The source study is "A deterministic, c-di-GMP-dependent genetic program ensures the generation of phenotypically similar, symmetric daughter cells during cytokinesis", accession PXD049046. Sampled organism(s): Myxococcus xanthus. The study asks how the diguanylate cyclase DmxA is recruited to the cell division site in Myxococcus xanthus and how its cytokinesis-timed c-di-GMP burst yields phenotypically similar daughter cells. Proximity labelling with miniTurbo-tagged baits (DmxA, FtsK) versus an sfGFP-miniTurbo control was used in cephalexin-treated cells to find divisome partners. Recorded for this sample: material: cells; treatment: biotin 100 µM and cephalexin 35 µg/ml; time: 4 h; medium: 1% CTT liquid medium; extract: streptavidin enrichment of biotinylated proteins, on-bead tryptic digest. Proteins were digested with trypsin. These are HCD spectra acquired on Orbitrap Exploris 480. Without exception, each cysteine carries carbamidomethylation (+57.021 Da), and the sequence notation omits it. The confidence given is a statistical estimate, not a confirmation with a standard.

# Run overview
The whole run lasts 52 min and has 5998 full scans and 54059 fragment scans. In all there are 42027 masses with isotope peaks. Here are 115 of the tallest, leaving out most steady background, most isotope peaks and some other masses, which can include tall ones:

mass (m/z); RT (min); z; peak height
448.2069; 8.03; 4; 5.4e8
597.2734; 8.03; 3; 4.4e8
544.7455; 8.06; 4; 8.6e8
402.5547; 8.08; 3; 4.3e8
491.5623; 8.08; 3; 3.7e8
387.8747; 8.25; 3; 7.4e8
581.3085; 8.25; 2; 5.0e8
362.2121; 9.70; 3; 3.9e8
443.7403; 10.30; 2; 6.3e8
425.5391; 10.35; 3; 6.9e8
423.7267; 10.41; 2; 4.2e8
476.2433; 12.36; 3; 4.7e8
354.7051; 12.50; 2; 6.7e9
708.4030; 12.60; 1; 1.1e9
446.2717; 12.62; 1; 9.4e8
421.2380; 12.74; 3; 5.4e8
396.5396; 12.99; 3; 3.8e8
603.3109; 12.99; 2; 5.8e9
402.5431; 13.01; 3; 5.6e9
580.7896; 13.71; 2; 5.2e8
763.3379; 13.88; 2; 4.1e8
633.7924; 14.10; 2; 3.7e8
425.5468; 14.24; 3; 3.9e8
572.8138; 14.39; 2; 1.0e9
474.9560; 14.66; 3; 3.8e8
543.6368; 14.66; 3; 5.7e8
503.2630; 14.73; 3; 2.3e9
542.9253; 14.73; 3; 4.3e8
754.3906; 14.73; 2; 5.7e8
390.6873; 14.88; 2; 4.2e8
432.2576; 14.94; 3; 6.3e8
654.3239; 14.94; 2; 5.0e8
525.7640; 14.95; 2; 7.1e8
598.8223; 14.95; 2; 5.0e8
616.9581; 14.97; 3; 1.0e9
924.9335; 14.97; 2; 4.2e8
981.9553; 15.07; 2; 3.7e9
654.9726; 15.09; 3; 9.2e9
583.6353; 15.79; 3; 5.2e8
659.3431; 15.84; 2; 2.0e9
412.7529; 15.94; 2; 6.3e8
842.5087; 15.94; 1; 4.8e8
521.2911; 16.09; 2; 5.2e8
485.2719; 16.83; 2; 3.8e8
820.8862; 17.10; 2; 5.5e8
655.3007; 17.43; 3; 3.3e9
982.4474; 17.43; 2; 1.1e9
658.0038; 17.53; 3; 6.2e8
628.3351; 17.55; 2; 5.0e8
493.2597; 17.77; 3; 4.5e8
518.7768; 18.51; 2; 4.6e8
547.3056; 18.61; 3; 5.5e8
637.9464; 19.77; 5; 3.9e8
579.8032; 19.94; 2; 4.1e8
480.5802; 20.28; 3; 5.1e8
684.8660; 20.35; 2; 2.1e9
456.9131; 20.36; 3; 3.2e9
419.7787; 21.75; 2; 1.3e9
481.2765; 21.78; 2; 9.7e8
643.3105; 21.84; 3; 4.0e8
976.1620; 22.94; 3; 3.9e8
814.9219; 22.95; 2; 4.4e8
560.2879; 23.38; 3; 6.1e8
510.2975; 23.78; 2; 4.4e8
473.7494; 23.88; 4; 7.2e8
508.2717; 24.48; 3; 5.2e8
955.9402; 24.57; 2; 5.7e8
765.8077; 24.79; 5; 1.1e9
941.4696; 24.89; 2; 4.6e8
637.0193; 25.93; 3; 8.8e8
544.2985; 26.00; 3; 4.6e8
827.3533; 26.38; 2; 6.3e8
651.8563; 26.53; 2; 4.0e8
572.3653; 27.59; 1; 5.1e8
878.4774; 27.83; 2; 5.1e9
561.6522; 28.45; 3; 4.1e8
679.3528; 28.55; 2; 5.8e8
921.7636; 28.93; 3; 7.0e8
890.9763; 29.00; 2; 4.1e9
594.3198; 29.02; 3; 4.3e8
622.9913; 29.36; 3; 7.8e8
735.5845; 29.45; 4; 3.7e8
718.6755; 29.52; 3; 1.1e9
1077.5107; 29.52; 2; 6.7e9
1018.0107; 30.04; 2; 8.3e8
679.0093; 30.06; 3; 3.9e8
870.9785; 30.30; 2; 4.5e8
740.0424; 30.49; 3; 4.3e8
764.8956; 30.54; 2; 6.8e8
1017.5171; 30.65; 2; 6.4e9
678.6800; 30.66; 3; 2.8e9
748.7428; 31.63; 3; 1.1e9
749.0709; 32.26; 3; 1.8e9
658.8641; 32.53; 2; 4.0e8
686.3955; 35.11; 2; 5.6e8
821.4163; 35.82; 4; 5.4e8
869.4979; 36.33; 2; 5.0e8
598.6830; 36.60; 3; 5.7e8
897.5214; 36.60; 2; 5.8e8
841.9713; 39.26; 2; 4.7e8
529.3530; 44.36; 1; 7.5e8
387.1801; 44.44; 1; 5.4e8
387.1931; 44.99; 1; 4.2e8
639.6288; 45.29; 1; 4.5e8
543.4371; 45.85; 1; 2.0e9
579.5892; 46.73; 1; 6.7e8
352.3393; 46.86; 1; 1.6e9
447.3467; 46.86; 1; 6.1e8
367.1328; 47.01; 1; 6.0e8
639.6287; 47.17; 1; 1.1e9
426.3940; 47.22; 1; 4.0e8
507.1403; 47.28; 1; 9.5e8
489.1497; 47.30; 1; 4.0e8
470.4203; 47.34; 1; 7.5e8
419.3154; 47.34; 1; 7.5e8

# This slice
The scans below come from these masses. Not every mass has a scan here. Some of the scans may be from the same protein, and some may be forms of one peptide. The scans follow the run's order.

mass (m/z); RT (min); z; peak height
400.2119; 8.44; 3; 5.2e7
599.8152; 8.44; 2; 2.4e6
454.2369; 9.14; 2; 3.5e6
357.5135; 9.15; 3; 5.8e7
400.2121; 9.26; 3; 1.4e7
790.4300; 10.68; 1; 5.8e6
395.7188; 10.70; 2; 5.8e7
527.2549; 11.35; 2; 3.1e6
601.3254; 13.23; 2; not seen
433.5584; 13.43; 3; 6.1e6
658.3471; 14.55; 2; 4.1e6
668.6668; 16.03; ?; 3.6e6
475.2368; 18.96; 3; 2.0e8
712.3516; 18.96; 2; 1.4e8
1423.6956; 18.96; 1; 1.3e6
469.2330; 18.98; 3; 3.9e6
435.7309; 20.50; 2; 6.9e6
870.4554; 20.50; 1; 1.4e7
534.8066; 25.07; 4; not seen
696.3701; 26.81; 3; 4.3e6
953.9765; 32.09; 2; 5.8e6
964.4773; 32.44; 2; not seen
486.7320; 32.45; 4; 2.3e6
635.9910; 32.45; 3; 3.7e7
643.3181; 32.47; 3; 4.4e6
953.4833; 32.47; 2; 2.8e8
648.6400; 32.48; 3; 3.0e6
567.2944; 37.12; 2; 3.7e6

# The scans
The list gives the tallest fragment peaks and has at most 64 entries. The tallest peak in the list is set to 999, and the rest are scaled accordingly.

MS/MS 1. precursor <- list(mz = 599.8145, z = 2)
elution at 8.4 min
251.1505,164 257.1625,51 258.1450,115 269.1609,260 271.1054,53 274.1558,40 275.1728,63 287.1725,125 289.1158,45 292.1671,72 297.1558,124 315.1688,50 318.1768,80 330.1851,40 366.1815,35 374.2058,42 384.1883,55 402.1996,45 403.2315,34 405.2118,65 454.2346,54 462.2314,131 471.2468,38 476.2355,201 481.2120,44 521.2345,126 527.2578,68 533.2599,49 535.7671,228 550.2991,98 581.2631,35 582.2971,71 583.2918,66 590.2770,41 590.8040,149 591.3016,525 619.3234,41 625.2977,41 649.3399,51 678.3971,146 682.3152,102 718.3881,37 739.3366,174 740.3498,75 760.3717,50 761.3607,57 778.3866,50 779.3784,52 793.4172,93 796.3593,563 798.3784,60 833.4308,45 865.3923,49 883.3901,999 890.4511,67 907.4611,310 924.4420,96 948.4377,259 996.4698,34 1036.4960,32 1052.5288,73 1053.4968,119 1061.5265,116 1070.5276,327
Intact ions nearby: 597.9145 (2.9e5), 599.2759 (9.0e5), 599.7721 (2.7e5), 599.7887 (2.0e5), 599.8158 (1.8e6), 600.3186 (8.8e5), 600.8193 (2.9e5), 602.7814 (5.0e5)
Annotated peaks: 275.1728 y2, 403.2315 y3, 550.2991 y4, 678.3971 y5, 793.4172 y6, 907.4611 y7, 454.2346 y7^2+, 1070.5276 y8, 535.7671 y8^2+, 292.1671 b2, 521.2345 b4, 649.3399 b5, 924.4420 b7, 1052.5288 b8, 257.1625 y2-H2O, 258.1450 y2-NH3, 890.4511 y7-NH3, 1053.4968 y8-NH3, 527.2578 y8-NH3^2+, 274.1558 b2-H2O, 778.3866 b6-H2O, 779.3784 b6-NH3, 590.8040 prec-H2O^2+, 591.3016 prec-NH3^2+
Proposed peptide: KYNDKFQQK
Probability: 99%
Protein: Dihydrolipoyllysine-residue succinyltransferase component of 2-oxoglutarate dehydrogenase complex (sucB, Q1CZK2)
Probably co-isolated: GGSISGGGYGSGGGK/2 at m/z 599.28, with 315.1688 b4, 318.1768 y4, 402.1996 b5, 405.2118 y5, 462.2314 y6, 625.2977 y7, 682.3152 y8, 739.3366 y9, 796.3593 y10, 883.3901 y11, 996.4698 y12

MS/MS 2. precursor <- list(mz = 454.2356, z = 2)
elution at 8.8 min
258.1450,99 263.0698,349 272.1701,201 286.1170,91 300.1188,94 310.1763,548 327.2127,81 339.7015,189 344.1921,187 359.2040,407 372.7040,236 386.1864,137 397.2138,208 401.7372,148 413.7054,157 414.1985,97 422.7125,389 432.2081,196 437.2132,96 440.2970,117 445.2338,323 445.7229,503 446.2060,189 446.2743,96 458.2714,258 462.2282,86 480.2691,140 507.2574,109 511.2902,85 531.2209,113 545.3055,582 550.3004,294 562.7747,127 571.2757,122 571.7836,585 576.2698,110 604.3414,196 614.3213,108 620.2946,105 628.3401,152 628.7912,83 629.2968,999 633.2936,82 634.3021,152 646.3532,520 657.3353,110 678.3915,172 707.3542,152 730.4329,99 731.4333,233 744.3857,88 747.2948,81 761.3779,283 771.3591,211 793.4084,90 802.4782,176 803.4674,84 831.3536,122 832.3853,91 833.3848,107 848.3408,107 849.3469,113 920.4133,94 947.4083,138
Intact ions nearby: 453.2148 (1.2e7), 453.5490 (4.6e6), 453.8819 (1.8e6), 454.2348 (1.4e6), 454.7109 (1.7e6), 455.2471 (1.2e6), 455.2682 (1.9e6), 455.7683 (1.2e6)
Against scan 1, the neutral mass is about 291.16 Da lighter. Recurring here: scan 1's y4, y5 and y6. Shifted by that mass: that scan's b7 to 633.2936 (b5 here).
Annotated peaks: 550.3004 y4, 678.3915 y5, 339.7015 y5^2+, 793.4084 y6, 397.2138 y6^2+, 633.2936 b5, 258.1450 y2-NH3, 445.2338 prec-H2O^2+, 445.7229 prec-NH3^2+
Proposed peptide: NDKFQQK
Probability: 55%
Protein: Dihydrolipoyllysine-residue succinyltransferase component of 2-oxoglutarate dehydrogenase complex (sucB, Q1CZK2), if the peptide is right

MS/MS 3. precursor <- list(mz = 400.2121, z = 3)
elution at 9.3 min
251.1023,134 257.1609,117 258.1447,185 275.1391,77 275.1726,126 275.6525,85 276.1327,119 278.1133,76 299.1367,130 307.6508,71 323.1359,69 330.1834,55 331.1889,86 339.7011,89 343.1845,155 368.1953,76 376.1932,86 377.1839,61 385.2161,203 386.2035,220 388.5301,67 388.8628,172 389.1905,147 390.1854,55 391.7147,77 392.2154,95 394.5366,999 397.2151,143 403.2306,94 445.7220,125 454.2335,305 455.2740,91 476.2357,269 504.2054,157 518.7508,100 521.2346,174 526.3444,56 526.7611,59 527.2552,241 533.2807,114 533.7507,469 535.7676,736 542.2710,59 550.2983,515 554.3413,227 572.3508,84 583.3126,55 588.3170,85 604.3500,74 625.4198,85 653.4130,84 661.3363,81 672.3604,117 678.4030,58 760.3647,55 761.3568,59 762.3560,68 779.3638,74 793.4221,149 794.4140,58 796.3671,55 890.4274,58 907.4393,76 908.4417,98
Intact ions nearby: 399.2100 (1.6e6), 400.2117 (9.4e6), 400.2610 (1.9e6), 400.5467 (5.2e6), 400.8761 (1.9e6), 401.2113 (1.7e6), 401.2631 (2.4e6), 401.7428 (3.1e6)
The same neutral mass as scan 1, in a different charge state. Shared peaks include scan 1's b4, y2, y3, y4, y5, y6, y7^2+ and y8^2+.
Annotated peaks: 275.1726 y2, 403.2306 y3, 550.2983 y4, 275.6525 y4^2+, 678.4030 y5, 339.7011 y5^2+, 793.4221 y6, 397.2151 y6^2+, 454.2335 y7^2+, 535.7676 y8^2+, 521.2346 b4, 526.7611 b8^2+, 257.1609 y2-H2O, 258.1447 y2-NH3, 386.2035 y3-NH3, 533.2807 y4-NH3, 331.1889 y5-NH3^2+, 890.4274 y7-NH3, 445.7220 y7-NH3^2+, 527.2552 y8-NH3^2+, 275.1391 b2-NH3, 504.2054 b4-NH3, 779.3638 b6-NH3, 390.1854 b6-NH3^2+, 907.4393 b7-NH3, 394.5366 prec-NH3^3+, 276.1327 FQ internal, 278.1133 YN internal
Proposed peptide: KYNDKFQQK
Probability: 99%
Protein: Dihydrolipoyllysine-residue succinyltransferase component of 2-oxoglutarate dehydrogenase complex (sucB, Q1CZK2)

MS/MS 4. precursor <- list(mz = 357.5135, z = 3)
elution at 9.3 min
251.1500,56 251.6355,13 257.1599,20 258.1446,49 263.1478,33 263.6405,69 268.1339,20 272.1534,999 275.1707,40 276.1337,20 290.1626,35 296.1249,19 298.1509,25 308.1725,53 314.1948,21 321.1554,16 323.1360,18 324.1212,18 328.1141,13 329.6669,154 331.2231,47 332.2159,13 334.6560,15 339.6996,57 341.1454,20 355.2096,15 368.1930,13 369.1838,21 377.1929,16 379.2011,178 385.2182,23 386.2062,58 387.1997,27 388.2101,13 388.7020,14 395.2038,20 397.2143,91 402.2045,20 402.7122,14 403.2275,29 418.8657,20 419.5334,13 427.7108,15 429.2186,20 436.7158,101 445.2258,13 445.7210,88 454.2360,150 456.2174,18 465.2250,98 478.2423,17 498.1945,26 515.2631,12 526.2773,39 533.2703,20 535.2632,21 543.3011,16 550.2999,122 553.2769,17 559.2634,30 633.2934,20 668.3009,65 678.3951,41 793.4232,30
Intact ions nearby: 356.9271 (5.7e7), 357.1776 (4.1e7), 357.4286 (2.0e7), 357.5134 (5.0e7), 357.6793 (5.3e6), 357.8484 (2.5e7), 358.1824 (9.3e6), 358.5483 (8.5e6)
Relative to scan 1, the neutral mass is about 128.10 Da lighter. The peaks in common include that scan's y2, y3, y4, y5, y6 and y7^2+.
Annotated peaks: 275.1707 y2, 403.2275 y3, 550.2999 y4, 678.3951 y5, 339.6996 y5^2+, 793.4232 y6, 397.2143 y6^2+, 454.2360 y7^2+, 668.3009 b5, 334.6560 b5^2+, 257.1599 y2-H2O, 258.1446 y2-NH3, 385.2182 y3-H2O, 386.2062 y3-NH3, 533.2703 y4-NH3, 388.2101 y6-H2O^2+, 388.7020 y6-NH3^2+, 445.2258 y7-H2O^2+, 445.7210 y7-NH3^2+
Proposed peptide: YNDKFQQK
Probability: 99%
Protein: Dihydrolipoyllysine-residue succinyltransferase component of 2-oxoglutarate dehydrogenase complex (sucB, Q1CZK2)
Probably co-isolated: GLHSTGDVDPDRR/4 at m/z 356.93, with 308.1725 b3, 331.2231 y2, 395.2038 b4, 543.3011 y4, 553.2769 b6

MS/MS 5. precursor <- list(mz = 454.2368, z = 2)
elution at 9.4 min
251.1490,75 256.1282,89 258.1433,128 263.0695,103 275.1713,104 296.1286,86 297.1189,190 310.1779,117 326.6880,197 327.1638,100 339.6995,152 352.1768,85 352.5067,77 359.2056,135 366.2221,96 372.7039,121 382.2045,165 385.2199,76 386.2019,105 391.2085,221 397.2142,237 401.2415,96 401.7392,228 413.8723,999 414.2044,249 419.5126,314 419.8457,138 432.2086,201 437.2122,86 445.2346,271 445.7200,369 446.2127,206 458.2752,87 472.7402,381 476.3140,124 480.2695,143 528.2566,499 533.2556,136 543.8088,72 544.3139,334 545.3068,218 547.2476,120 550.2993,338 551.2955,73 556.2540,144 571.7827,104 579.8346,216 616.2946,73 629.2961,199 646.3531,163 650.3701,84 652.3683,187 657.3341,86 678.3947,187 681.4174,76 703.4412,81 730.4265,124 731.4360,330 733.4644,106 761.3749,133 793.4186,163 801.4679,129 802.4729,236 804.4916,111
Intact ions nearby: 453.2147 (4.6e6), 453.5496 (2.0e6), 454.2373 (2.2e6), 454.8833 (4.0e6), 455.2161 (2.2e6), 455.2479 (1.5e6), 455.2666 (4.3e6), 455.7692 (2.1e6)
Relative to scan 4, the neutral mass is about 163.06 Da lighter. The two peak together, so the shorter may have broken off the longer in the ion source. Recurring here: scan 4's y2, y4, y5, y5^2+, y6 and y6^2+.
Annotated peaks: 275.1713 y2, 550.2993 y4, 678.3947 y5, 339.6995 y5^2+, 793.4186 y6, 397.2142 y6^2+, 258.1433 y2-NH3, 385.2199 y3-H2O, 386.2019 y3-NH3, 445.2346 prec-H2O^2+, 445.7200 prec-NH3^2+
Proposed peptide: NDKFQQK
Probability: 95%
Protein: Dihydrolipoyllysine-residue succinyltransferase component of 2-oxoglutarate dehydrogenase complex (sucB, Q1CZK2)

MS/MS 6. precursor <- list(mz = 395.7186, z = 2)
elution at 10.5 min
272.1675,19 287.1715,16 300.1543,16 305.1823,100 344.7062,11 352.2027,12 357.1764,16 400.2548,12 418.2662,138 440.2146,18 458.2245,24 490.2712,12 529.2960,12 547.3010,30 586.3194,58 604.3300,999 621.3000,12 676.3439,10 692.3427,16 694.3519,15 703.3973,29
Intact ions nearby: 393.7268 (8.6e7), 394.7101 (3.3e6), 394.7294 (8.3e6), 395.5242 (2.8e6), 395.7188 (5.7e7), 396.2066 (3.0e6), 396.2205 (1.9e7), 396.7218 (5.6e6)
Annotated peaks: 305.1823 y3, 418.2662 y4, 604.3300 y6, 703.3973 y7, 352.2027 y7^2+, 287.1715 y3-H2O, 400.2548 y4-H2O, 529.2960 y5-H2O, 586.3194 y6-H2O, 300.1543 GEL internal, 357.1764 GELG internal
Proposed peptide: SVGELGTK
Probability: 99%
Protein: Dihydrolipoyllysine-residue succinyltransferase component of 2-oxoglutarate dehydrogenase complex (sucB, Q1CZK2)

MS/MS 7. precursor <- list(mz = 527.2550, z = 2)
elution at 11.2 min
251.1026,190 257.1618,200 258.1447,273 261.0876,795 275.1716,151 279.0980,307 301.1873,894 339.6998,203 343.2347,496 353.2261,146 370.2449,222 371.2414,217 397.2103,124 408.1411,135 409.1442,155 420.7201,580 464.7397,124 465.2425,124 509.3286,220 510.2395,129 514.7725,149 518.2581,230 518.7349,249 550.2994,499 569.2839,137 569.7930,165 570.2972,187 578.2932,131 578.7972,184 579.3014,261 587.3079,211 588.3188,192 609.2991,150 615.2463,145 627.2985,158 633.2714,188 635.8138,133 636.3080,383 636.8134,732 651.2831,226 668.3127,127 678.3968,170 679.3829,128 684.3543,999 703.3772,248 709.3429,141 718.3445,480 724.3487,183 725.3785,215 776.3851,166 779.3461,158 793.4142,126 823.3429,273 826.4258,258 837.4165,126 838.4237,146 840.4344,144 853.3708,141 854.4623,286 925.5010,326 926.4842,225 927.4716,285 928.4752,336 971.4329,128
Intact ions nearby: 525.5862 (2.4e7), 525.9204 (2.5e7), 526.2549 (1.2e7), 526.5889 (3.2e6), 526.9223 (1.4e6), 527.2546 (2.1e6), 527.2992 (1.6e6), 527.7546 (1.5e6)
Relative to scan 4, this peptide measures about 17.02 Da lighter. The peaks in common include scan 4's y2, y4, y5, y5^2+, y6 and y6^2+. Moved by the same mass: scan 4's b5 to 651.2831.
Annotated peaks: 275.1716 y2, 550.2994 y4, 678.3968 y5, 339.6998 y5^2+, 793.4142 y6, 397.2103 y6^2+, 261.0876 b2, 651.2831 b5, 779.3461 b6, 257.1618 y2-H2O, 258.1447 y2-NH3, 776.3851 y6-NH3, 633.2714 b5-H2O, 518.2581 prec-H2O^2+, 518.7349 prec-NH3^2+
Proposed peptide: YN(-17.03)DKFQQK
Probability: 60%
Protein: Dihydrolipoyllysine-residue succinyltransferase component of 2-oxoglutarate dehydrogenase complex (sucB, Q1CZK2), if the peptide is right

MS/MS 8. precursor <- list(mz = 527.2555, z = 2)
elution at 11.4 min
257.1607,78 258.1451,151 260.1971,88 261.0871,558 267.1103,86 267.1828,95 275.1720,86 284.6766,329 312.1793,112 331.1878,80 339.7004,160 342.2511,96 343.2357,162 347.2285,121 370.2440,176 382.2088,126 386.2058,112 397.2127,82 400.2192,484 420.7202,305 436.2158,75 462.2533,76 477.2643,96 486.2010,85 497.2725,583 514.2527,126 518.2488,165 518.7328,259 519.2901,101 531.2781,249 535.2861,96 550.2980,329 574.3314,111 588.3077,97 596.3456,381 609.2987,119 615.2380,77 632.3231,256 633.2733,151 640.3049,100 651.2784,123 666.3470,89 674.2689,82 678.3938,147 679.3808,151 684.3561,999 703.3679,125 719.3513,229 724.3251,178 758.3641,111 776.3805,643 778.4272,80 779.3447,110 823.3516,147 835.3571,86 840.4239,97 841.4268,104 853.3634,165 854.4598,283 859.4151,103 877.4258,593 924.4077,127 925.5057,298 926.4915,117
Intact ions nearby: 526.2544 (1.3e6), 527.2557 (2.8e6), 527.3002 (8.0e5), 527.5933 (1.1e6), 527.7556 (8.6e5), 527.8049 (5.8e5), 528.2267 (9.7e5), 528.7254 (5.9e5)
Against scan 4, this peptide measures about 17.02 Da lighter. The peaks in common include scan 4's y2, y4, y5, y5^2+ and y6^2+. Shifted by that mass: that scan's b5 to 651.2784.
Annotated peaks: 275.1720 y2, 550.2980 y4, 678.3938 y5, 339.7004 y5^2+, 397.2127 y6^2+, 261.0871 b2, 651.2784 b5, 257.1607 y2-H2O, 258.1451 y2-NH3, 386.2058 y3-NH3, 331.1878 y5-NH3^2+, 486.2010 b4-H2O, 633.2733 b5-H2O, 518.2488 prec-H2O^2+
Proposed peptide: YN(-17.03)DKFQQK
Probability: 70%
Protein: Dihydrolipoyllysine-residue succinyltransferase component of 2-oxoglutarate dehydrogenase complex (sucB, Q1CZK2), if the peptide is right

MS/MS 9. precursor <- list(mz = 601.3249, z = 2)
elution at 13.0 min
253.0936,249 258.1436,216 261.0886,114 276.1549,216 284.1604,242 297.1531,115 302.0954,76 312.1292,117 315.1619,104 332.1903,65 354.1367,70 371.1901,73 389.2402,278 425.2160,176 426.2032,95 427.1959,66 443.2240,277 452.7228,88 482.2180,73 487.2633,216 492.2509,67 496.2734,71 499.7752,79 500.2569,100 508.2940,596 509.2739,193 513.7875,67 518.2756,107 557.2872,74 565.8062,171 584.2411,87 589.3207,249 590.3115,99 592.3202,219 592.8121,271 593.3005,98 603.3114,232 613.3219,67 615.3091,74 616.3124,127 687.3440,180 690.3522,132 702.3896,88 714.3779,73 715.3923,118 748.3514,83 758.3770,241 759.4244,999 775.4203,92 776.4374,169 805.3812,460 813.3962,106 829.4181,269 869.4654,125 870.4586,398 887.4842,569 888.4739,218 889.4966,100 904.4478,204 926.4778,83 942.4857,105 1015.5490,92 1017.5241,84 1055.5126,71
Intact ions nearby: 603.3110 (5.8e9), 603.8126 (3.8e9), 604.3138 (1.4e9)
Annotated peaks: 276.1549 y2, 389.2402 y3, 518.2756 y4, 589.3207 y5, 702.3896 y6, 759.4244 y7, 887.4842 y8, 508.2940 y9^2+, 565.8062 y10^2+, 315.1619 b3, 443.2240 b4, 613.3219 b6, 813.3962 b8, 926.4778 b9, 258.1436 y2-H2O, 869.4654 y8-H2O, 870.4586 y8-NH3, 499.7752 y9-NH3^2+, 557.2872 y10-NH3^2+, 297.1531 b3-H2O, 425.2160 b4-H2O, 426.2032 b4-NH3, 592.3202 prec-H2O^2+, 592.8121 prec-NH3^2+, 371.1901 GLAE internal
Proposed peptide: ADKQGLAELEK
Probability: 99%
Protein: Dihydrolipoyllysine-residue succinyltransferase component of 2-oxoglutarate dehydrogenase complex (sucB, Q1CZK2)

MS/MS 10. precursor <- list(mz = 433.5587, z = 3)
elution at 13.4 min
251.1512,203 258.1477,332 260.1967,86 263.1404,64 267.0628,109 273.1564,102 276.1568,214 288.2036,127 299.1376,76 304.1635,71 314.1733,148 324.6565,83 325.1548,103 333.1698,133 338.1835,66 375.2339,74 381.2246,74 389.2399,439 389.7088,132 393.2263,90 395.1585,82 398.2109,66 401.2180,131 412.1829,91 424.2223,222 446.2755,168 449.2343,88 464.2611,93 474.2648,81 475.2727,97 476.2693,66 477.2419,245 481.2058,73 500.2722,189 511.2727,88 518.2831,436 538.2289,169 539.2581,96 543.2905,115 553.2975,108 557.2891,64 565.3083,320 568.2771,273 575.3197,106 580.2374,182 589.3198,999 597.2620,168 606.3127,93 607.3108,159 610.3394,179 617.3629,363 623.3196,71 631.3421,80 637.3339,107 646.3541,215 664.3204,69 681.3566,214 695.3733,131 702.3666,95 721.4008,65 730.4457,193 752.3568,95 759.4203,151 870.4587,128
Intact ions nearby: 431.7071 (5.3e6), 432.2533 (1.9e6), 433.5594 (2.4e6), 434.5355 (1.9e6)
Against scan 9, the neutral mass is about 97.02 Da heavier. Recurring here: scan 9's y2, y3, y4, y5 and y7. Shifted by that mass: that scan's b3 to 412.1829 (b4 here).
Annotated peaks: 276.1568 y2, 389.2399 y3, 518.2831 y4, 589.3198 y5, 759.4203 y7, 401.2180 y11^3+, 412.1829 b4, 597.2620 b6, 299.1376 b6^2+, 258.1477 y2-H2O, 500.2722 y4-H2O, 870.4587 y8-NH3, 557.2891 y10-NH3^2+, 267.0628 b3-NH3, 395.1585 b4-NH3, 580.2374 b6-NH3, 314.1733 LAE internal
Proposed peptide: N(-17.03)ADKQGLAELEK
Probability: 55%
Close rivals: NADKQ(-17.03)GLAELEK [15%]
The fragments leave the site open.
Protein: Dihydrolipoyllysine-residue succinyltransferase component of 2-oxoglutarate dehydrogenase complex (sucB, Q1CZK2), if the peptide is right

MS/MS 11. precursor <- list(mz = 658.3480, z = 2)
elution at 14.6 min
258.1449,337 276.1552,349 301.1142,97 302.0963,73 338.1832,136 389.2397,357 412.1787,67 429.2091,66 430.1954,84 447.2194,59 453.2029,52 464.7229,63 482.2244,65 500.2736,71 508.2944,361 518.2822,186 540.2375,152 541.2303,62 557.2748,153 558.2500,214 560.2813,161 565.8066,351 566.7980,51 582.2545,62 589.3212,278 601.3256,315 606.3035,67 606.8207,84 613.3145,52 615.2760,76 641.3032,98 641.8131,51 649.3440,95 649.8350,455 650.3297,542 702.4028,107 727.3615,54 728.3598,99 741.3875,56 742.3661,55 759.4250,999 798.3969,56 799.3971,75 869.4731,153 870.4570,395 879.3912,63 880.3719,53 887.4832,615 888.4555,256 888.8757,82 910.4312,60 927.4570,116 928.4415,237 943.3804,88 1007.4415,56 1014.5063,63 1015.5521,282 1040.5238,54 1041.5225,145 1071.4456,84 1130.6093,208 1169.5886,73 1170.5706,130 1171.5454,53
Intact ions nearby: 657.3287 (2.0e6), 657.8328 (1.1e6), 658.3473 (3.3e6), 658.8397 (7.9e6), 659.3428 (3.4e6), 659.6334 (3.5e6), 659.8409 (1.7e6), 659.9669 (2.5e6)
Compared with scan 9, the neutral mass is about 114.05 Da heavier. Recurring here: scan 9's y3, y4, y5, y6, y7, y8, y9^2+ and y10^2+. Shifted by that mass: scan 9's b3 to 429.2091 (b4 here), b8 to 927.4570 (b9 here).
Annotated peaks: 276.1552 y2, 389.2397 y3, 518.2822 y4, 589.3212 y5, 702.4028 y6, 759.4250 y7, 887.4832 y8, 508.2944 y9^2+, 1130.6093 y10, 565.8066 y10^2+, 601.3256 y11^2+, 301.1142 b3, 429.2091 b4, 927.4570 b9, 1169.5886 b11, 258.1449 y2-H2O, 500.2736 y4-H2O, 869.4731 y8-H2O, 870.4570 y8-NH3, 412.1787 b4-NH3, 540.2375 b5-NH3, 910.4312 b9-NH3, 649.3440 prec-H2O^2+, 649.8350 prec-NH3^2+
Proposed peptide: NADKQGLAELEK
Probability: 99%
Protein: Dihydrolipoyllysine-residue succinyltransferase component of 2-oxoglutarate dehydrogenase complex (sucB, Q1CZK2)

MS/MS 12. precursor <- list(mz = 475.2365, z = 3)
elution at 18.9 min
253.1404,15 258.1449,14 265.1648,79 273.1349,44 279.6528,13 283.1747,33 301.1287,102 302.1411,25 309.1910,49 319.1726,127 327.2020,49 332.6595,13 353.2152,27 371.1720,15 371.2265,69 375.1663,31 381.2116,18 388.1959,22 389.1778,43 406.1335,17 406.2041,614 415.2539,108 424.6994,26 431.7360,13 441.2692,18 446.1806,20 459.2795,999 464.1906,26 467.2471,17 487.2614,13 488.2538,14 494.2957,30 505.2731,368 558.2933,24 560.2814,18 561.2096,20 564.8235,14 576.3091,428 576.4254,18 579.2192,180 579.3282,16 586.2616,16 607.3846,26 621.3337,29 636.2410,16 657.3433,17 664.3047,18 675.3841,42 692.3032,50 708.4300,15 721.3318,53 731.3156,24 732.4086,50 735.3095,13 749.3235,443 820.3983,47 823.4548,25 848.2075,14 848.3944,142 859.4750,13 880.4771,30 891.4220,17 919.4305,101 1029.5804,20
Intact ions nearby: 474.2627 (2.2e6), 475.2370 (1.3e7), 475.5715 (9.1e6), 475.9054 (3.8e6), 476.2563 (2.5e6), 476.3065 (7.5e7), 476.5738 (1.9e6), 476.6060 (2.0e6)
Annotated peaks: 319.1726 y3, 406.2041 y4, 505.2731 y5, 253.1404 y5^2+, 576.3091 y6, 675.3841 y7, 301.1287 b2, 464.1906 b3, 579.2192 b4, 692.3032 b5, 749.3235 b6, 375.1663 b6^2+, 848.3944 b7, 424.6994 b7^2+, 919.4305 b8, 388.1959 y4-H2O, 389.1778 y4-NH3, 487.2614 y5-H2O, 558.2933 y6-H2O, 279.6528 y6-H2O^2+, 446.1806 b3-H2O, 561.2096 b4-H2O, 731.3156 b6-H2O, 273.1349 a2, 664.3047 a5, 721.3318 a6, 820.3983 a7, 258.1449 AVS internal, 327.2020 GVAV internal
Proposed peptide: HYYDIGVAVSGSR
Probability: 99%
Protein: Dihydrolipoyllysine-residue succinyltransferase component of 2-oxoglutarate dehydrogenase complex (sucB, Q1CZK2)

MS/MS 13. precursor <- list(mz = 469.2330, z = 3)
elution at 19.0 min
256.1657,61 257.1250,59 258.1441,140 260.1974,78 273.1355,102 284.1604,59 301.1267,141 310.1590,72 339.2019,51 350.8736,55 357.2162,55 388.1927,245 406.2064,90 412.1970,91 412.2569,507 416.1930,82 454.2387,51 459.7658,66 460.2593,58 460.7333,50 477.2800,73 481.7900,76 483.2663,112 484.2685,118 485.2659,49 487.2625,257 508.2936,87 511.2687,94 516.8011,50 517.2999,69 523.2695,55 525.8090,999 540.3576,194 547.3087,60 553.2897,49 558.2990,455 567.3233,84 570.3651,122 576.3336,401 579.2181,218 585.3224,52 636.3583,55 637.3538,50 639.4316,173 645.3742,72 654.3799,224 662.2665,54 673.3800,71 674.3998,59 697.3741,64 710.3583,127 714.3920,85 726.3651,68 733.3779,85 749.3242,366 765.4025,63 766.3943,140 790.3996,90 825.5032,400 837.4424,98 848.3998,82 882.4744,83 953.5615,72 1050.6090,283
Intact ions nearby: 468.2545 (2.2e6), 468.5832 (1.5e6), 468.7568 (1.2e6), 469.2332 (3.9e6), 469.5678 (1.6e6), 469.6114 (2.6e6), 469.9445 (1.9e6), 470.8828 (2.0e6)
Against scan 12, the neutral mass is about 18.01 Da lighter. Shared peaks include scan 12's b2, b4, b6 and b7. Moved by the same mass: that scan's y4 to 388.1927, y5 to 487.2625, y6 to 558.2990.
Annotated peaks: 388.1927 y4, 487.2625 y5, 558.2990 y6, 714.3920 y8, 553.2897 y11^2+, 301.1267 b2, 579.2181 b4, 749.3242 b6, 848.3998 b7, 273.1355 a2, 258.1441 AVS internal
Proposed peptide: HYYDIGVAVSGS(-18.01)R
Probability: 50%
Close rivals: HYYDIGVAVS(-18.01)GSR [35%]
The fragments leave the site open.
Protein: Dihydrolipoyllysine-residue succinyltransferase component of 2-oxoglutarate dehydrogenase complex (sucB, Q1CZK2)

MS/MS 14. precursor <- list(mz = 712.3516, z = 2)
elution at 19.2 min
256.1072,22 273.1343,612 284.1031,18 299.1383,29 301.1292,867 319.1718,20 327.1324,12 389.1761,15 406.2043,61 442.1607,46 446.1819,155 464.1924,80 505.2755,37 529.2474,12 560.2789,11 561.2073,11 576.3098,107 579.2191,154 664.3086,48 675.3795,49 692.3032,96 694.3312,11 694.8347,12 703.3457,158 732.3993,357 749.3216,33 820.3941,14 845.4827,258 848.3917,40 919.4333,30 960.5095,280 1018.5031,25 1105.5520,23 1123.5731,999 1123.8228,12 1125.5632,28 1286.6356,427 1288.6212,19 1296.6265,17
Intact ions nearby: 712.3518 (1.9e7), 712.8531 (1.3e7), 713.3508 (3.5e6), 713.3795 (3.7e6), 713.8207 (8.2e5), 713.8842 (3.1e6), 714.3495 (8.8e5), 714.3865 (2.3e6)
Same neutral mass as scan 12, at another charge and at about the same time. Recurring here: scan 12's b6, b7, b8, y3, y4, y5, y6 and y7.
Annotated peaks: 319.1718 y3, 406.2043 y4, 505.2755 y5, 576.3098 y6, 675.3795 y7, 732.3993 y8, 845.4827 y9, 960.5095 y10, 1123.5731 y11, 1286.6356 y12, 301.1292 b2, 464.1924 b3, 579.2191 b4, 692.3032 b5, 749.3216 b6, 848.3917 b7, 919.4333 b8, 1018.5031 b9, 389.1761 y4-NH3, 446.1819 b3-H2O, 561.2073 b4-H2O, 273.1343 a2, 664.3086 a5, 820.3941 a7, 703.3457 prec-H2O^2+, 299.1383 YY-CO internal, 327.1324 YY internal, 442.1607 YYD internal
Proposed peptide: HYYDIGVAVSGSR
Probability: 99%
Protein: Dihydrolipoyllysine-residue succinyltransferase component of 2-oxoglutarate dehydrogenase complex (sucB, Q1CZK2)

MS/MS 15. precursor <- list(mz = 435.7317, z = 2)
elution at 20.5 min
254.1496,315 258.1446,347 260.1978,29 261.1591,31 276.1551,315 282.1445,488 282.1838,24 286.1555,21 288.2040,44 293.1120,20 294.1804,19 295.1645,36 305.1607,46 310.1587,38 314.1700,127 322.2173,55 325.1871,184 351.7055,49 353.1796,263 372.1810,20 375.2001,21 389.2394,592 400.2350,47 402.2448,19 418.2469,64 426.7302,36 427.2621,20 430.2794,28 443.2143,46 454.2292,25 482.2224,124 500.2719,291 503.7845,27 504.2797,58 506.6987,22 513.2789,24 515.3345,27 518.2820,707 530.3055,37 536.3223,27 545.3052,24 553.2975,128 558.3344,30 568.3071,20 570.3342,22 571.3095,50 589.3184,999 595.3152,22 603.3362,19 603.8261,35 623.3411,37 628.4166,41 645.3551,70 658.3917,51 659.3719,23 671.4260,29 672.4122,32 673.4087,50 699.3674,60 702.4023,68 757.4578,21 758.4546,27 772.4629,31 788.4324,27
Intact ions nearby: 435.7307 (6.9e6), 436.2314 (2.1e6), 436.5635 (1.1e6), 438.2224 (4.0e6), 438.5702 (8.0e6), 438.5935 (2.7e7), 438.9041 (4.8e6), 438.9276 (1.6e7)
Against scan 9, the neutral mass is about 331.19 Da lighter. The peaks in common include scan 9's y2, y3, y4, y5 and y6. Shifted by that mass: that scan's b8 to 482.2224 (b5 here).
Annotated peaks: 276.1551 y2, 389.2394 y3, 518.2820 y4, 589.3184 y5, 295.1645 y5^2+, 702.4023 y6, 351.7055 y6^2+, 282.1445 b3, 353.1796 b4, 482.2224 b5, 258.1446 y2-H2O, 500.2719 y4-H2O, 571.3095 y5-H2O, 286.1555 y5-H2O^2+, 254.1496 a3, 325.1871 a4, 454.2292 a5, 426.7302 prec-H2O^2+, 314.1700 LAE internal, 443.2143 AELE internal
Proposed peptide: (-17.03)-QGLAELEK
Probability: 99%
Protein: Dihydrolipoyllysine-residue succinyltransferase component of 2-oxoglutarate dehydrogenase complex (sucB, Q1CZK2)

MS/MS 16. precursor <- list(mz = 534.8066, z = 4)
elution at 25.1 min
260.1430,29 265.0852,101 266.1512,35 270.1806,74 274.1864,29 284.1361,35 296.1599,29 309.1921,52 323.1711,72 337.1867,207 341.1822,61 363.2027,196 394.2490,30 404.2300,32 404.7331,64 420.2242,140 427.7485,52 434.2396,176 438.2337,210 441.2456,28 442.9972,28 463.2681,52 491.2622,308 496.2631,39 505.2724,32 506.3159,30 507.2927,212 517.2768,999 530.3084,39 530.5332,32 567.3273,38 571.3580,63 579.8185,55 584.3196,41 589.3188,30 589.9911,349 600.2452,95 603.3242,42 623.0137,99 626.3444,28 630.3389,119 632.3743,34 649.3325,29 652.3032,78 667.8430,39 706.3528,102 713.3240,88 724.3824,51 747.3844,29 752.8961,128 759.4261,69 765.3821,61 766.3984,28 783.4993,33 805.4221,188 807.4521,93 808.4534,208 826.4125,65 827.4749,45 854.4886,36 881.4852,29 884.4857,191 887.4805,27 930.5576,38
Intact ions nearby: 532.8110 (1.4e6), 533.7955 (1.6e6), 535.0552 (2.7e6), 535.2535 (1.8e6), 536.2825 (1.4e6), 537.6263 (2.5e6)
Annotated peaks: 589.3188 y5, 759.4261 y7, 887.4805 y8, 884.4857 y16^2+, 589.9911 y16^3+, 623.0137 y17^3+, 270.1806 b3, 530.3084 prec-H2O^4+
Proposed peptide: GLVVPVVRN(+0.98)ADKQGLAELEK
Probability: 45%
Protein: Dihydrolipoyllysine-residue succinyltransferase component of 2-oxoglutarate dehydrogenase complex (sucB, Q1CZK2), if the peptide is right

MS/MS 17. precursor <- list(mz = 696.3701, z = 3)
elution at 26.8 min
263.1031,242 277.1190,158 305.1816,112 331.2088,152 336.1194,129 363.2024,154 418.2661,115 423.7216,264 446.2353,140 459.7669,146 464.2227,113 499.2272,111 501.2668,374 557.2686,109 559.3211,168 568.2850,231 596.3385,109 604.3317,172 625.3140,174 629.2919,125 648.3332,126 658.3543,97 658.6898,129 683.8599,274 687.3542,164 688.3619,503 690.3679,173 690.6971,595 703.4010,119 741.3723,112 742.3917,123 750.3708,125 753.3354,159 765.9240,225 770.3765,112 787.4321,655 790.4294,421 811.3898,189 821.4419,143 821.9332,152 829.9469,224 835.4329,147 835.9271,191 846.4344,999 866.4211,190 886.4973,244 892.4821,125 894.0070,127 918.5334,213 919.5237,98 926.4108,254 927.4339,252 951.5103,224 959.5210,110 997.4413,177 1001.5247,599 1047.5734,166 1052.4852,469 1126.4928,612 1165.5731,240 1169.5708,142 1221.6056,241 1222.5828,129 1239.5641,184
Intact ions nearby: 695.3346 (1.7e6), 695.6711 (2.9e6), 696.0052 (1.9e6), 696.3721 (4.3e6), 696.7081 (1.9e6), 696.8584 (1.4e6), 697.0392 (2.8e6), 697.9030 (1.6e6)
Relative to scan 11, the neutral mass is about 771.41 Da heavier. Shared peaks include that scan's b11. Shifted by that mass, divided by the ion's charge: scan 11's y2 to 1047.5734 (y10 here), y9^2+ to 894.0070 (y17^2+ here), y10^2+ to 951.5103 (y18^2+ here).
Annotated peaks: 305.1816 y3, 418.2661 y4, 604.3317 y6, 703.4010 y7, 790.4294 y8, 918.5334 y9, 459.7669 y9^2+, 1047.5734 y10, 765.9240 y15^2+, 829.9469 y16^2+, 894.0070 y17^2+, 596.3385 y17^3+, 951.5103 y18^2+, 658.3543 y19^3+, 557.2686 b5, 464.2227 b9^2+, 1169.5708 b11, 742.3917 b14^2+, 835.4329 b16^2+, 821.4419 y16-NH3^2+, 683.8599 b13-H2O^2+, 690.3679 prec-H2O^3+, 690.6971 prec-NH3^3+, 658.6898 y19^3+ iso1, 835.9271 b16^2+ iso1
Proposed peptide: NADKQGLAELEKSVGELGTK
Probability: 99%
Protein: Dihydrolipoyllysine-residue succinyltransferase component of 2-oxoglutarate dehydrogenase complex (sucB, Q1CZK2)
Probably co-isolated: GLGYDVVEIDVGR/2 at m/z 696.36, with 331.2088 y3, 446.2353 y4, 559.3211 y5, 688.3619 y6, 787.4321 y7, 886.4973 y8, 1001.5247 y9, 1221.6056 y11

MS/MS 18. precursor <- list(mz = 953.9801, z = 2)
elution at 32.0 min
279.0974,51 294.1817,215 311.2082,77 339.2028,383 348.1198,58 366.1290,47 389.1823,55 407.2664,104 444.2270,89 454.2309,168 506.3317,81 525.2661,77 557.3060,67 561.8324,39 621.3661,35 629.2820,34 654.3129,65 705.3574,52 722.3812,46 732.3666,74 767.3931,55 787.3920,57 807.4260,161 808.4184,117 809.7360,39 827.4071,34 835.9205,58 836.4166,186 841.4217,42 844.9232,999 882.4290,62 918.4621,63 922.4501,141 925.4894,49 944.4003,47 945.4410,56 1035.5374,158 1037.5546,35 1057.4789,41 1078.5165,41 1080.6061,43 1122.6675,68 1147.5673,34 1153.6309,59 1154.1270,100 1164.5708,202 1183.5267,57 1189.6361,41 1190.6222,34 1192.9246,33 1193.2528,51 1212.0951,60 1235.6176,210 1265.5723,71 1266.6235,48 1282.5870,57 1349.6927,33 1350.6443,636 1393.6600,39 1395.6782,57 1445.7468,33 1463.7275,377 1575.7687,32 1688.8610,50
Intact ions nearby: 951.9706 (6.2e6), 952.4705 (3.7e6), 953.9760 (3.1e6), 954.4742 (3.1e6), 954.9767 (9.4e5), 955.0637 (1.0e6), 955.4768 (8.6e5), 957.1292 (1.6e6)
Annotated peaks: 294.1817 y2, 407.2664 y3, 506.3317 y4, 621.3661 y5, 807.4260 y7, 922.4501 y8, 1035.5374 y9, 1164.5708 y10, 1235.6176 y11, 1350.6443 y12, 1463.7275 y13, 732.3666 y13^2+, 844.9232 y15^2+, 918.4621 y16^2+, 444.2270 b4, 557.3060 b5, 1147.5673 y10-NH3, 787.3920 y14-H2O^2+, 835.9205 y15-H2O^2+, 836.4166 y15-NH3^2+, 339.2028 PQI internal, 454.2309 PQIN(+0.98) internal, 525.2661 PQIN(+0.98)A internal, 654.3129 PQIN(+0.98)AE internal
Proposed peptide: AFPQIN(+0.98)AEIDGEDVIFK
Probability: 99%
Protein: Dihydrolipoyllysine-residue succinyltransferase component of 2-oxoglutarate dehydrogenase complex (sucB, Q1CZK2)

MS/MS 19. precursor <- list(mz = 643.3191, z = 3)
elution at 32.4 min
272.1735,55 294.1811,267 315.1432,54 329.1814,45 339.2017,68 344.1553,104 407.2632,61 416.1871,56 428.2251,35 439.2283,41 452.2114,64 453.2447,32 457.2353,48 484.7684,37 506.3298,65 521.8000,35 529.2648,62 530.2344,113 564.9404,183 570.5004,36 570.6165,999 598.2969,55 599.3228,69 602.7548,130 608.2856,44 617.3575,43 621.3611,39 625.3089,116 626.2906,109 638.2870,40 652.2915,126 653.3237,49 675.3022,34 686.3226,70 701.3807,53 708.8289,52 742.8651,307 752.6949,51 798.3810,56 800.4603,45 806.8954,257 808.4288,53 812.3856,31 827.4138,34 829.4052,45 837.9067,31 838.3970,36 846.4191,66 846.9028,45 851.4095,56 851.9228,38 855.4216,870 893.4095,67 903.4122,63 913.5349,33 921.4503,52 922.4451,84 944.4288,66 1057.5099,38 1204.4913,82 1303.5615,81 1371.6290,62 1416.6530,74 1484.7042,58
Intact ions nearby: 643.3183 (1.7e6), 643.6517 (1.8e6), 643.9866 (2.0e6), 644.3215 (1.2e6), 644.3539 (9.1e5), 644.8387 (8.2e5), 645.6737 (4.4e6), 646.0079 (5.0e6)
Relative to scan 18, this peptide measures about 20.99 Da heavier. The peaks in common include scan 18's y2, y3, y4 and y5. Shifted by that mass, divided by the ion's charge: scan 18's y12 to 1371.6290, y13 to 1484.7042, y13^2+ to 742.8651, y15^2+ to 855.4216.
Annotated peaks: 294.1811 y2, 407.2632 y3, 506.3298 y4, 621.3611 y5, 829.4052 y7, 944.4288 y8, 1057.5099 y9, 529.2648 y9^2+, 1371.6290 y12, 686.3226 y12^2+, 1484.7042 y13, 742.8651 y13^2+, 806.8954 y14^2+, 855.4216 y15^2+, 570.6165 y15^3+, 812.3856 y7-NH3, 798.3810 y14-NH3^2+, 846.4191 y15-H2O^2+, 846.9028 y15-NH3^2+, 339.2017 PQI internal, 453.2447 PQIN internal, 653.3237 PQINAE internal
Proposed peptide: AFPQINAEIDGEDVIFK + a sodium ion in place of a proton (+21.982 Da) (site open)
Probability: 90%
Protein: Dihydrolipoyllysine-residue succinyltransferase component of 2-oxoglutarate dehydrogenase complex (sucB, Q1CZK2)

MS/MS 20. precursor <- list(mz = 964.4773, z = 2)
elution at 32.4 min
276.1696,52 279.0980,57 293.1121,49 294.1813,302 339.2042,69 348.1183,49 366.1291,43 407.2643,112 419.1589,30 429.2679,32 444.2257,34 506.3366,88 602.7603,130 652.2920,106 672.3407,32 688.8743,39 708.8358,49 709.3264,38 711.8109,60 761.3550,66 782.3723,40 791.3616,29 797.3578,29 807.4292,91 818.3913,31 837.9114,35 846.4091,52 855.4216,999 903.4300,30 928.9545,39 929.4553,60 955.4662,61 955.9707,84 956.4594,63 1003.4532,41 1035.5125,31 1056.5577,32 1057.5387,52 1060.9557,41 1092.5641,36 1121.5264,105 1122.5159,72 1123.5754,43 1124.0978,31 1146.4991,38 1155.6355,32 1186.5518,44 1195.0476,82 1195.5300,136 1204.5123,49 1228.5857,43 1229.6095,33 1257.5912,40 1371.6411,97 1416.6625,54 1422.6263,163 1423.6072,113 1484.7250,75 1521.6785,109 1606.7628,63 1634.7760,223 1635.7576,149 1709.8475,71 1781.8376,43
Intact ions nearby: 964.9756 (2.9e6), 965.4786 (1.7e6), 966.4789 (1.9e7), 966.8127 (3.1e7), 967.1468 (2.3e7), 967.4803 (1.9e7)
Same neutral mass as scan 19, at another charge and at about the same time. A modification may sit on another residue here, which would move the fragments between the two sites. Shared peaks include scan 19's y2, y3, y4, y12, y13 and y15^2+.
Annotated peaks: 294.1813 y2, 407.2643 y3, 506.3366 y4, 807.4292 y7, 1057.5387 y9, 1186.5518 y10, 1257.5912 y11, 1371.6411 y12, 1484.7250 y13, 1709.8475 y15, 855.4216 y15^2+, 928.9545 y16^2+, 444.2257 b4, 1121.5264 b10, 1422.6263 b13, 1521.6785 b14, 1634.7760 b15, 1781.8376 b16, 276.1696 y2-H2O, 846.4091 y15-H2O^2+, 955.4662 prec-H2O^2+, 955.9707 prec-NH3^2+, 339.2042 PQI internal, 929.4553 y16^2+ iso1
Proposed peptide: AFPQINAEIDGEDVIFK with a sodium ion in place of a proton (+21.982 Da) (unlocalised)
Probability: 90%
Protein: Dihydrolipoyllysine-residue succinyltransferase component of 2-oxoglutarate dehydrogenase complex (sucB, Q1CZK2)

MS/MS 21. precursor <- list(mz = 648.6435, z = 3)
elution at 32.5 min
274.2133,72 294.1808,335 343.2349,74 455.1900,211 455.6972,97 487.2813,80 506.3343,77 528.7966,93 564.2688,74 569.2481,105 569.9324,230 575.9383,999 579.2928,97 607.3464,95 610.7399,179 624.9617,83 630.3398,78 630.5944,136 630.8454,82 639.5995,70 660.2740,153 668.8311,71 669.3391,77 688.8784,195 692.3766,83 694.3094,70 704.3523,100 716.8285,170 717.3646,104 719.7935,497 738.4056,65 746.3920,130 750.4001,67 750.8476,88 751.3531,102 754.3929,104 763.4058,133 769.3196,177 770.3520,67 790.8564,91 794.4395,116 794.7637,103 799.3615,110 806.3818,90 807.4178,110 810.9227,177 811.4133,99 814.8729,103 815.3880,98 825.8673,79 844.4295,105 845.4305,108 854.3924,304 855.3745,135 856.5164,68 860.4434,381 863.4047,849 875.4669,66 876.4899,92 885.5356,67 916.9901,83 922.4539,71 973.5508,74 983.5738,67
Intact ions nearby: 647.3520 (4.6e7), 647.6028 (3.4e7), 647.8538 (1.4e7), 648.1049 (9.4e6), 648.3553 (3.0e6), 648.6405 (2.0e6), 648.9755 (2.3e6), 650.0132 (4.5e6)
Relative to scan 20, the neutral mass is about 15.97 Da heavier. Recurring here: scan 20's y2, y4 and y7. Moved by the same mass, divided by the ion's charge: scan 20's y15^2+ to 863.4047.
Annotated peaks: 294.1808 y2, 506.3343 y4, 750.4001 y6, 807.4178 y7, 922.4539 y8, 694.3094 y12^2+, 750.8476 y13^2+, 814.8729 y14^2+, 863.4047 y15^2+, 575.9383 y15^3+, 624.9617 y16^3+, 854.3924 y15-H2O^2+, 751.3531 y13^2+ iso1
Proposed peptide: AFPQINAEIDGEDVIFK, carrying a potassium ion in place of a proton (+37.956 Da) at an undetermined site
Probability: 90%
Protein: Dihydrolipoyllysine-residue succinyltransferase component of 2-oxoglutarate dehydrogenase complex (sucB, Q1CZK2)

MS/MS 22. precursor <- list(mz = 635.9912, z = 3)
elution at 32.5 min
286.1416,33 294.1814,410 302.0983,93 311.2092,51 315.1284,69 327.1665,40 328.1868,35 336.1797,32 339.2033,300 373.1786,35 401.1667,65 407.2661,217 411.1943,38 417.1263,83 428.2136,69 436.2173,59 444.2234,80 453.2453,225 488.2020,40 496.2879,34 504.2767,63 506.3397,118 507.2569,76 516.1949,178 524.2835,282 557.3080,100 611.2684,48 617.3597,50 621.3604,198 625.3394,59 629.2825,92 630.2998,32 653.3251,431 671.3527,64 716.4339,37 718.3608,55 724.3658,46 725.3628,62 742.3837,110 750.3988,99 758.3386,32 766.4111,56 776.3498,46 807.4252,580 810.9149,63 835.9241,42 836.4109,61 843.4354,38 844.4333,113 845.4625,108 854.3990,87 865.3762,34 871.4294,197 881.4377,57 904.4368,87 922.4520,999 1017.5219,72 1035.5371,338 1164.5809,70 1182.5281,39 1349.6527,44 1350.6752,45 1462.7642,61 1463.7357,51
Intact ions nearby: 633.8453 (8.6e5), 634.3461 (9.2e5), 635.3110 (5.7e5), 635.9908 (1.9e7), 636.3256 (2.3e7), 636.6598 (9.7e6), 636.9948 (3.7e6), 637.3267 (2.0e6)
Relative to scan 18, this peptide measures about 0.99 Da lighter. The peaks in common include scan 18's y2, y3, y4, y5, y7, y8, y9 and y10. Moved by the same mass, divided by the ion's charge: that scan's y12 to 1349.6527, y15^2+ to 844.4333.
Annotated peaks: 294.1814 y2, 407.2661 y3, 506.3397 y4, 621.3604 y5, 750.3988 y6, 807.4252 y7, 922.4520 y8, 1035.5371 y9, 1164.5809 y10, 1349.6527 y12, 844.4333 y15^2+, 444.2234 b4, 557.3080 b5, 671.3527 b6, 742.3837 b7, 871.4294 b8, 904.4368 y8-H2O, 1017.5219 y9-H2O, 835.9241 y15-NH3^2+, 725.3628 b7-NH3, 854.3990 b8-NH3, 843.4354 a8, 286.1416 IDG internal, 302.0983 DGE internal, 315.1284 NAE internal, 328.1868 DVI internal, 339.2033 PQI internal, 401.1667 GEDV internal, 417.1263 DGED internal, 428.2136 INAE internal, 453.2453 PQIN internal, 524.2835 PQINA internal, 653.3251 PQINAE internal
Proposed peptide: AFPQINAEIDGEDVIFK
Probability: 99%
Protein: Dihydrolipoyllysine-residue succinyltransferase component of 2-oxoglutarate dehydrogenase complex (sucB, Q1CZK2)

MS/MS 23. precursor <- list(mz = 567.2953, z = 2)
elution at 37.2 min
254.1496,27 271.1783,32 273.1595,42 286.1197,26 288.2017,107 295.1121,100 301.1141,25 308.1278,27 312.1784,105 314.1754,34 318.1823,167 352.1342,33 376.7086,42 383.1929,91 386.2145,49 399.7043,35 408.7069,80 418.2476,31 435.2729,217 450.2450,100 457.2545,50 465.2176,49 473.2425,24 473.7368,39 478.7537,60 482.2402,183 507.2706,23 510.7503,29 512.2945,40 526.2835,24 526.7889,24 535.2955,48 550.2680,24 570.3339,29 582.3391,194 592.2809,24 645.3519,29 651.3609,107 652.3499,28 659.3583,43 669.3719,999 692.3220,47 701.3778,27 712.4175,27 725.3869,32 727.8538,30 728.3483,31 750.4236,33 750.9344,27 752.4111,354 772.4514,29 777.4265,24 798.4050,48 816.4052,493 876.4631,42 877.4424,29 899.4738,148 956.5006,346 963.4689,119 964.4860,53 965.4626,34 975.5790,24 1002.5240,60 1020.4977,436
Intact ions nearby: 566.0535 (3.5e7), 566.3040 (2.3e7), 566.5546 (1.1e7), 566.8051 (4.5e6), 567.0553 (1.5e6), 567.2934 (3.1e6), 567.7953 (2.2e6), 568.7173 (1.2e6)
Annotated peaks: 288.2017 y2, 435.2729 y3, 582.3391 y4, 669.3719 y5, 816.4052 y6, 408.7069 y6^2+, 963.4689 y7, 482.2402 y7^2+, 1020.4977 y8, 510.7503 y8^2+, 318.1823 b3, 465.2176 b4, 271.1783 y2-NH3, 418.2476 y3-NH3, 651.3609 y5-H2O, 652.3499 y5-NH3, 752.4111 y6-CH4SO, 798.4050 y6-H2O, 376.7086 y6-CH4SO^2+, 399.7043 y6-H2O^2+, 899.4738 y7-CH4SO, 450.2450 y7-CH4SO^2+, 473.2425 y7-H2O^2+, 956.5006 y8-CH4SO, 478.7537 y8-CH4SO^2+, 535.2955 prec-CH4SO^2+, 295.1121 FM(+15.99) internal, 352.1342 GFM(+15.99) internal
Proposed peptide: LGFM(+15.99)SFFIR
Probability: 99%
Protein: Dihydrolipoyllysine-residue succinyltransferase component of 2-oxoglutarate dehydrogenase complex (sucB, Q1CZK2)

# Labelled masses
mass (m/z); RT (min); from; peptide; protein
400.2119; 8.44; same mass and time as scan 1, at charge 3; KYNDKFQQK; sucB
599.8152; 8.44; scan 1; KYNDKFQQK; sucB
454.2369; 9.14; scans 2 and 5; NDKFQQK; sucB
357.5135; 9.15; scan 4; YNDKFQQK; sucB
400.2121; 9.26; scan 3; KYNDKFQQK; sucB
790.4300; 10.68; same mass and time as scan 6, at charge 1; SVGELGTK; sucB
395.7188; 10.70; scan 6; SVGELGTK; sucB
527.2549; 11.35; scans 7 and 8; YN(-17.03)DKFQQK (uncertain); sucB, if the peptide is right
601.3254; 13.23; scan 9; ADKQGLAELEK; sucB
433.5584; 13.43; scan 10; N(-17.03)ADKQGLAELEK (uncertain); sucB, if the peptide is right
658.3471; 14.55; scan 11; NADKQGLAELEK; sucB
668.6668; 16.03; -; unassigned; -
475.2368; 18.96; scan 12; HYYDIGVAVSGSR; sucB
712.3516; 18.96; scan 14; HYYDIGVAVSGSR; sucB
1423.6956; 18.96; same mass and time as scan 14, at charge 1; HYYDIGVAVSGSR; sucB
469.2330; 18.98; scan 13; HYYDIGVAVSGS(-18.01)R (site uncertain); sucB
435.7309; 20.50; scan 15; (-17.03)-QGLAELEK; sucB
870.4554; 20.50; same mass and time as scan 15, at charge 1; (-17.03)-QGLAELEK; sucB
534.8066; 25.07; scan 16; GLVVPVVRN(+0.98)ADKQGLAELEK (only a guess); sucB, if the peptide is right
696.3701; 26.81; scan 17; NADKQGLAELEKSVGELGTK; sucB
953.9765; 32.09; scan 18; AFPQIN(+0.98)AEIDGEDVIFK; sucB
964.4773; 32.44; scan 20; AFPQINAEIDGEDVIFK and a sodium ion in place of a proton (+21.982 Da), position not fixed by the fragments; sucB
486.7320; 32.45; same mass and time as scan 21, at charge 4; AFPQINAEIDGEDVIFK with a potassium ion in place of a proton (+37.956 Da); the site is not settled; sucB
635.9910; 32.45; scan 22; AFPQINAEIDGEDVIFK; sucB
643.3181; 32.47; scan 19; AFPQINAEIDGEDVIFK + a sodium ion in place of a proton (+21.982 Da) (site open); sucB
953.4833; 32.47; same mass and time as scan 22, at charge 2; AFPQINAEIDGEDVIFK; sucB
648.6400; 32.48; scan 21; AFPQINAEIDGEDVIFK with a potassium ion in place of a proton (+37.956 Da); the site is not settled; sucB
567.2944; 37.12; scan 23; LGFM(+15.99)SFFIR; sucB

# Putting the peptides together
- Scans 1, 3, 4, 5, 6, 9, 11, 12, 13, 14, 15, 17, 18, 19, 20, 21, 22 and 23: 11 peptides of Dihydrolipoyllysine-residue succinyltransferase component of 2-oxoglutarate dehydrogenase complex (sucB, Q1CZK2). These scans cover residues 212-220, 225-233, 241-270 and 279-298 of its 398 residues. Scans 2, 7, 8, 10 and 16 may belong here too.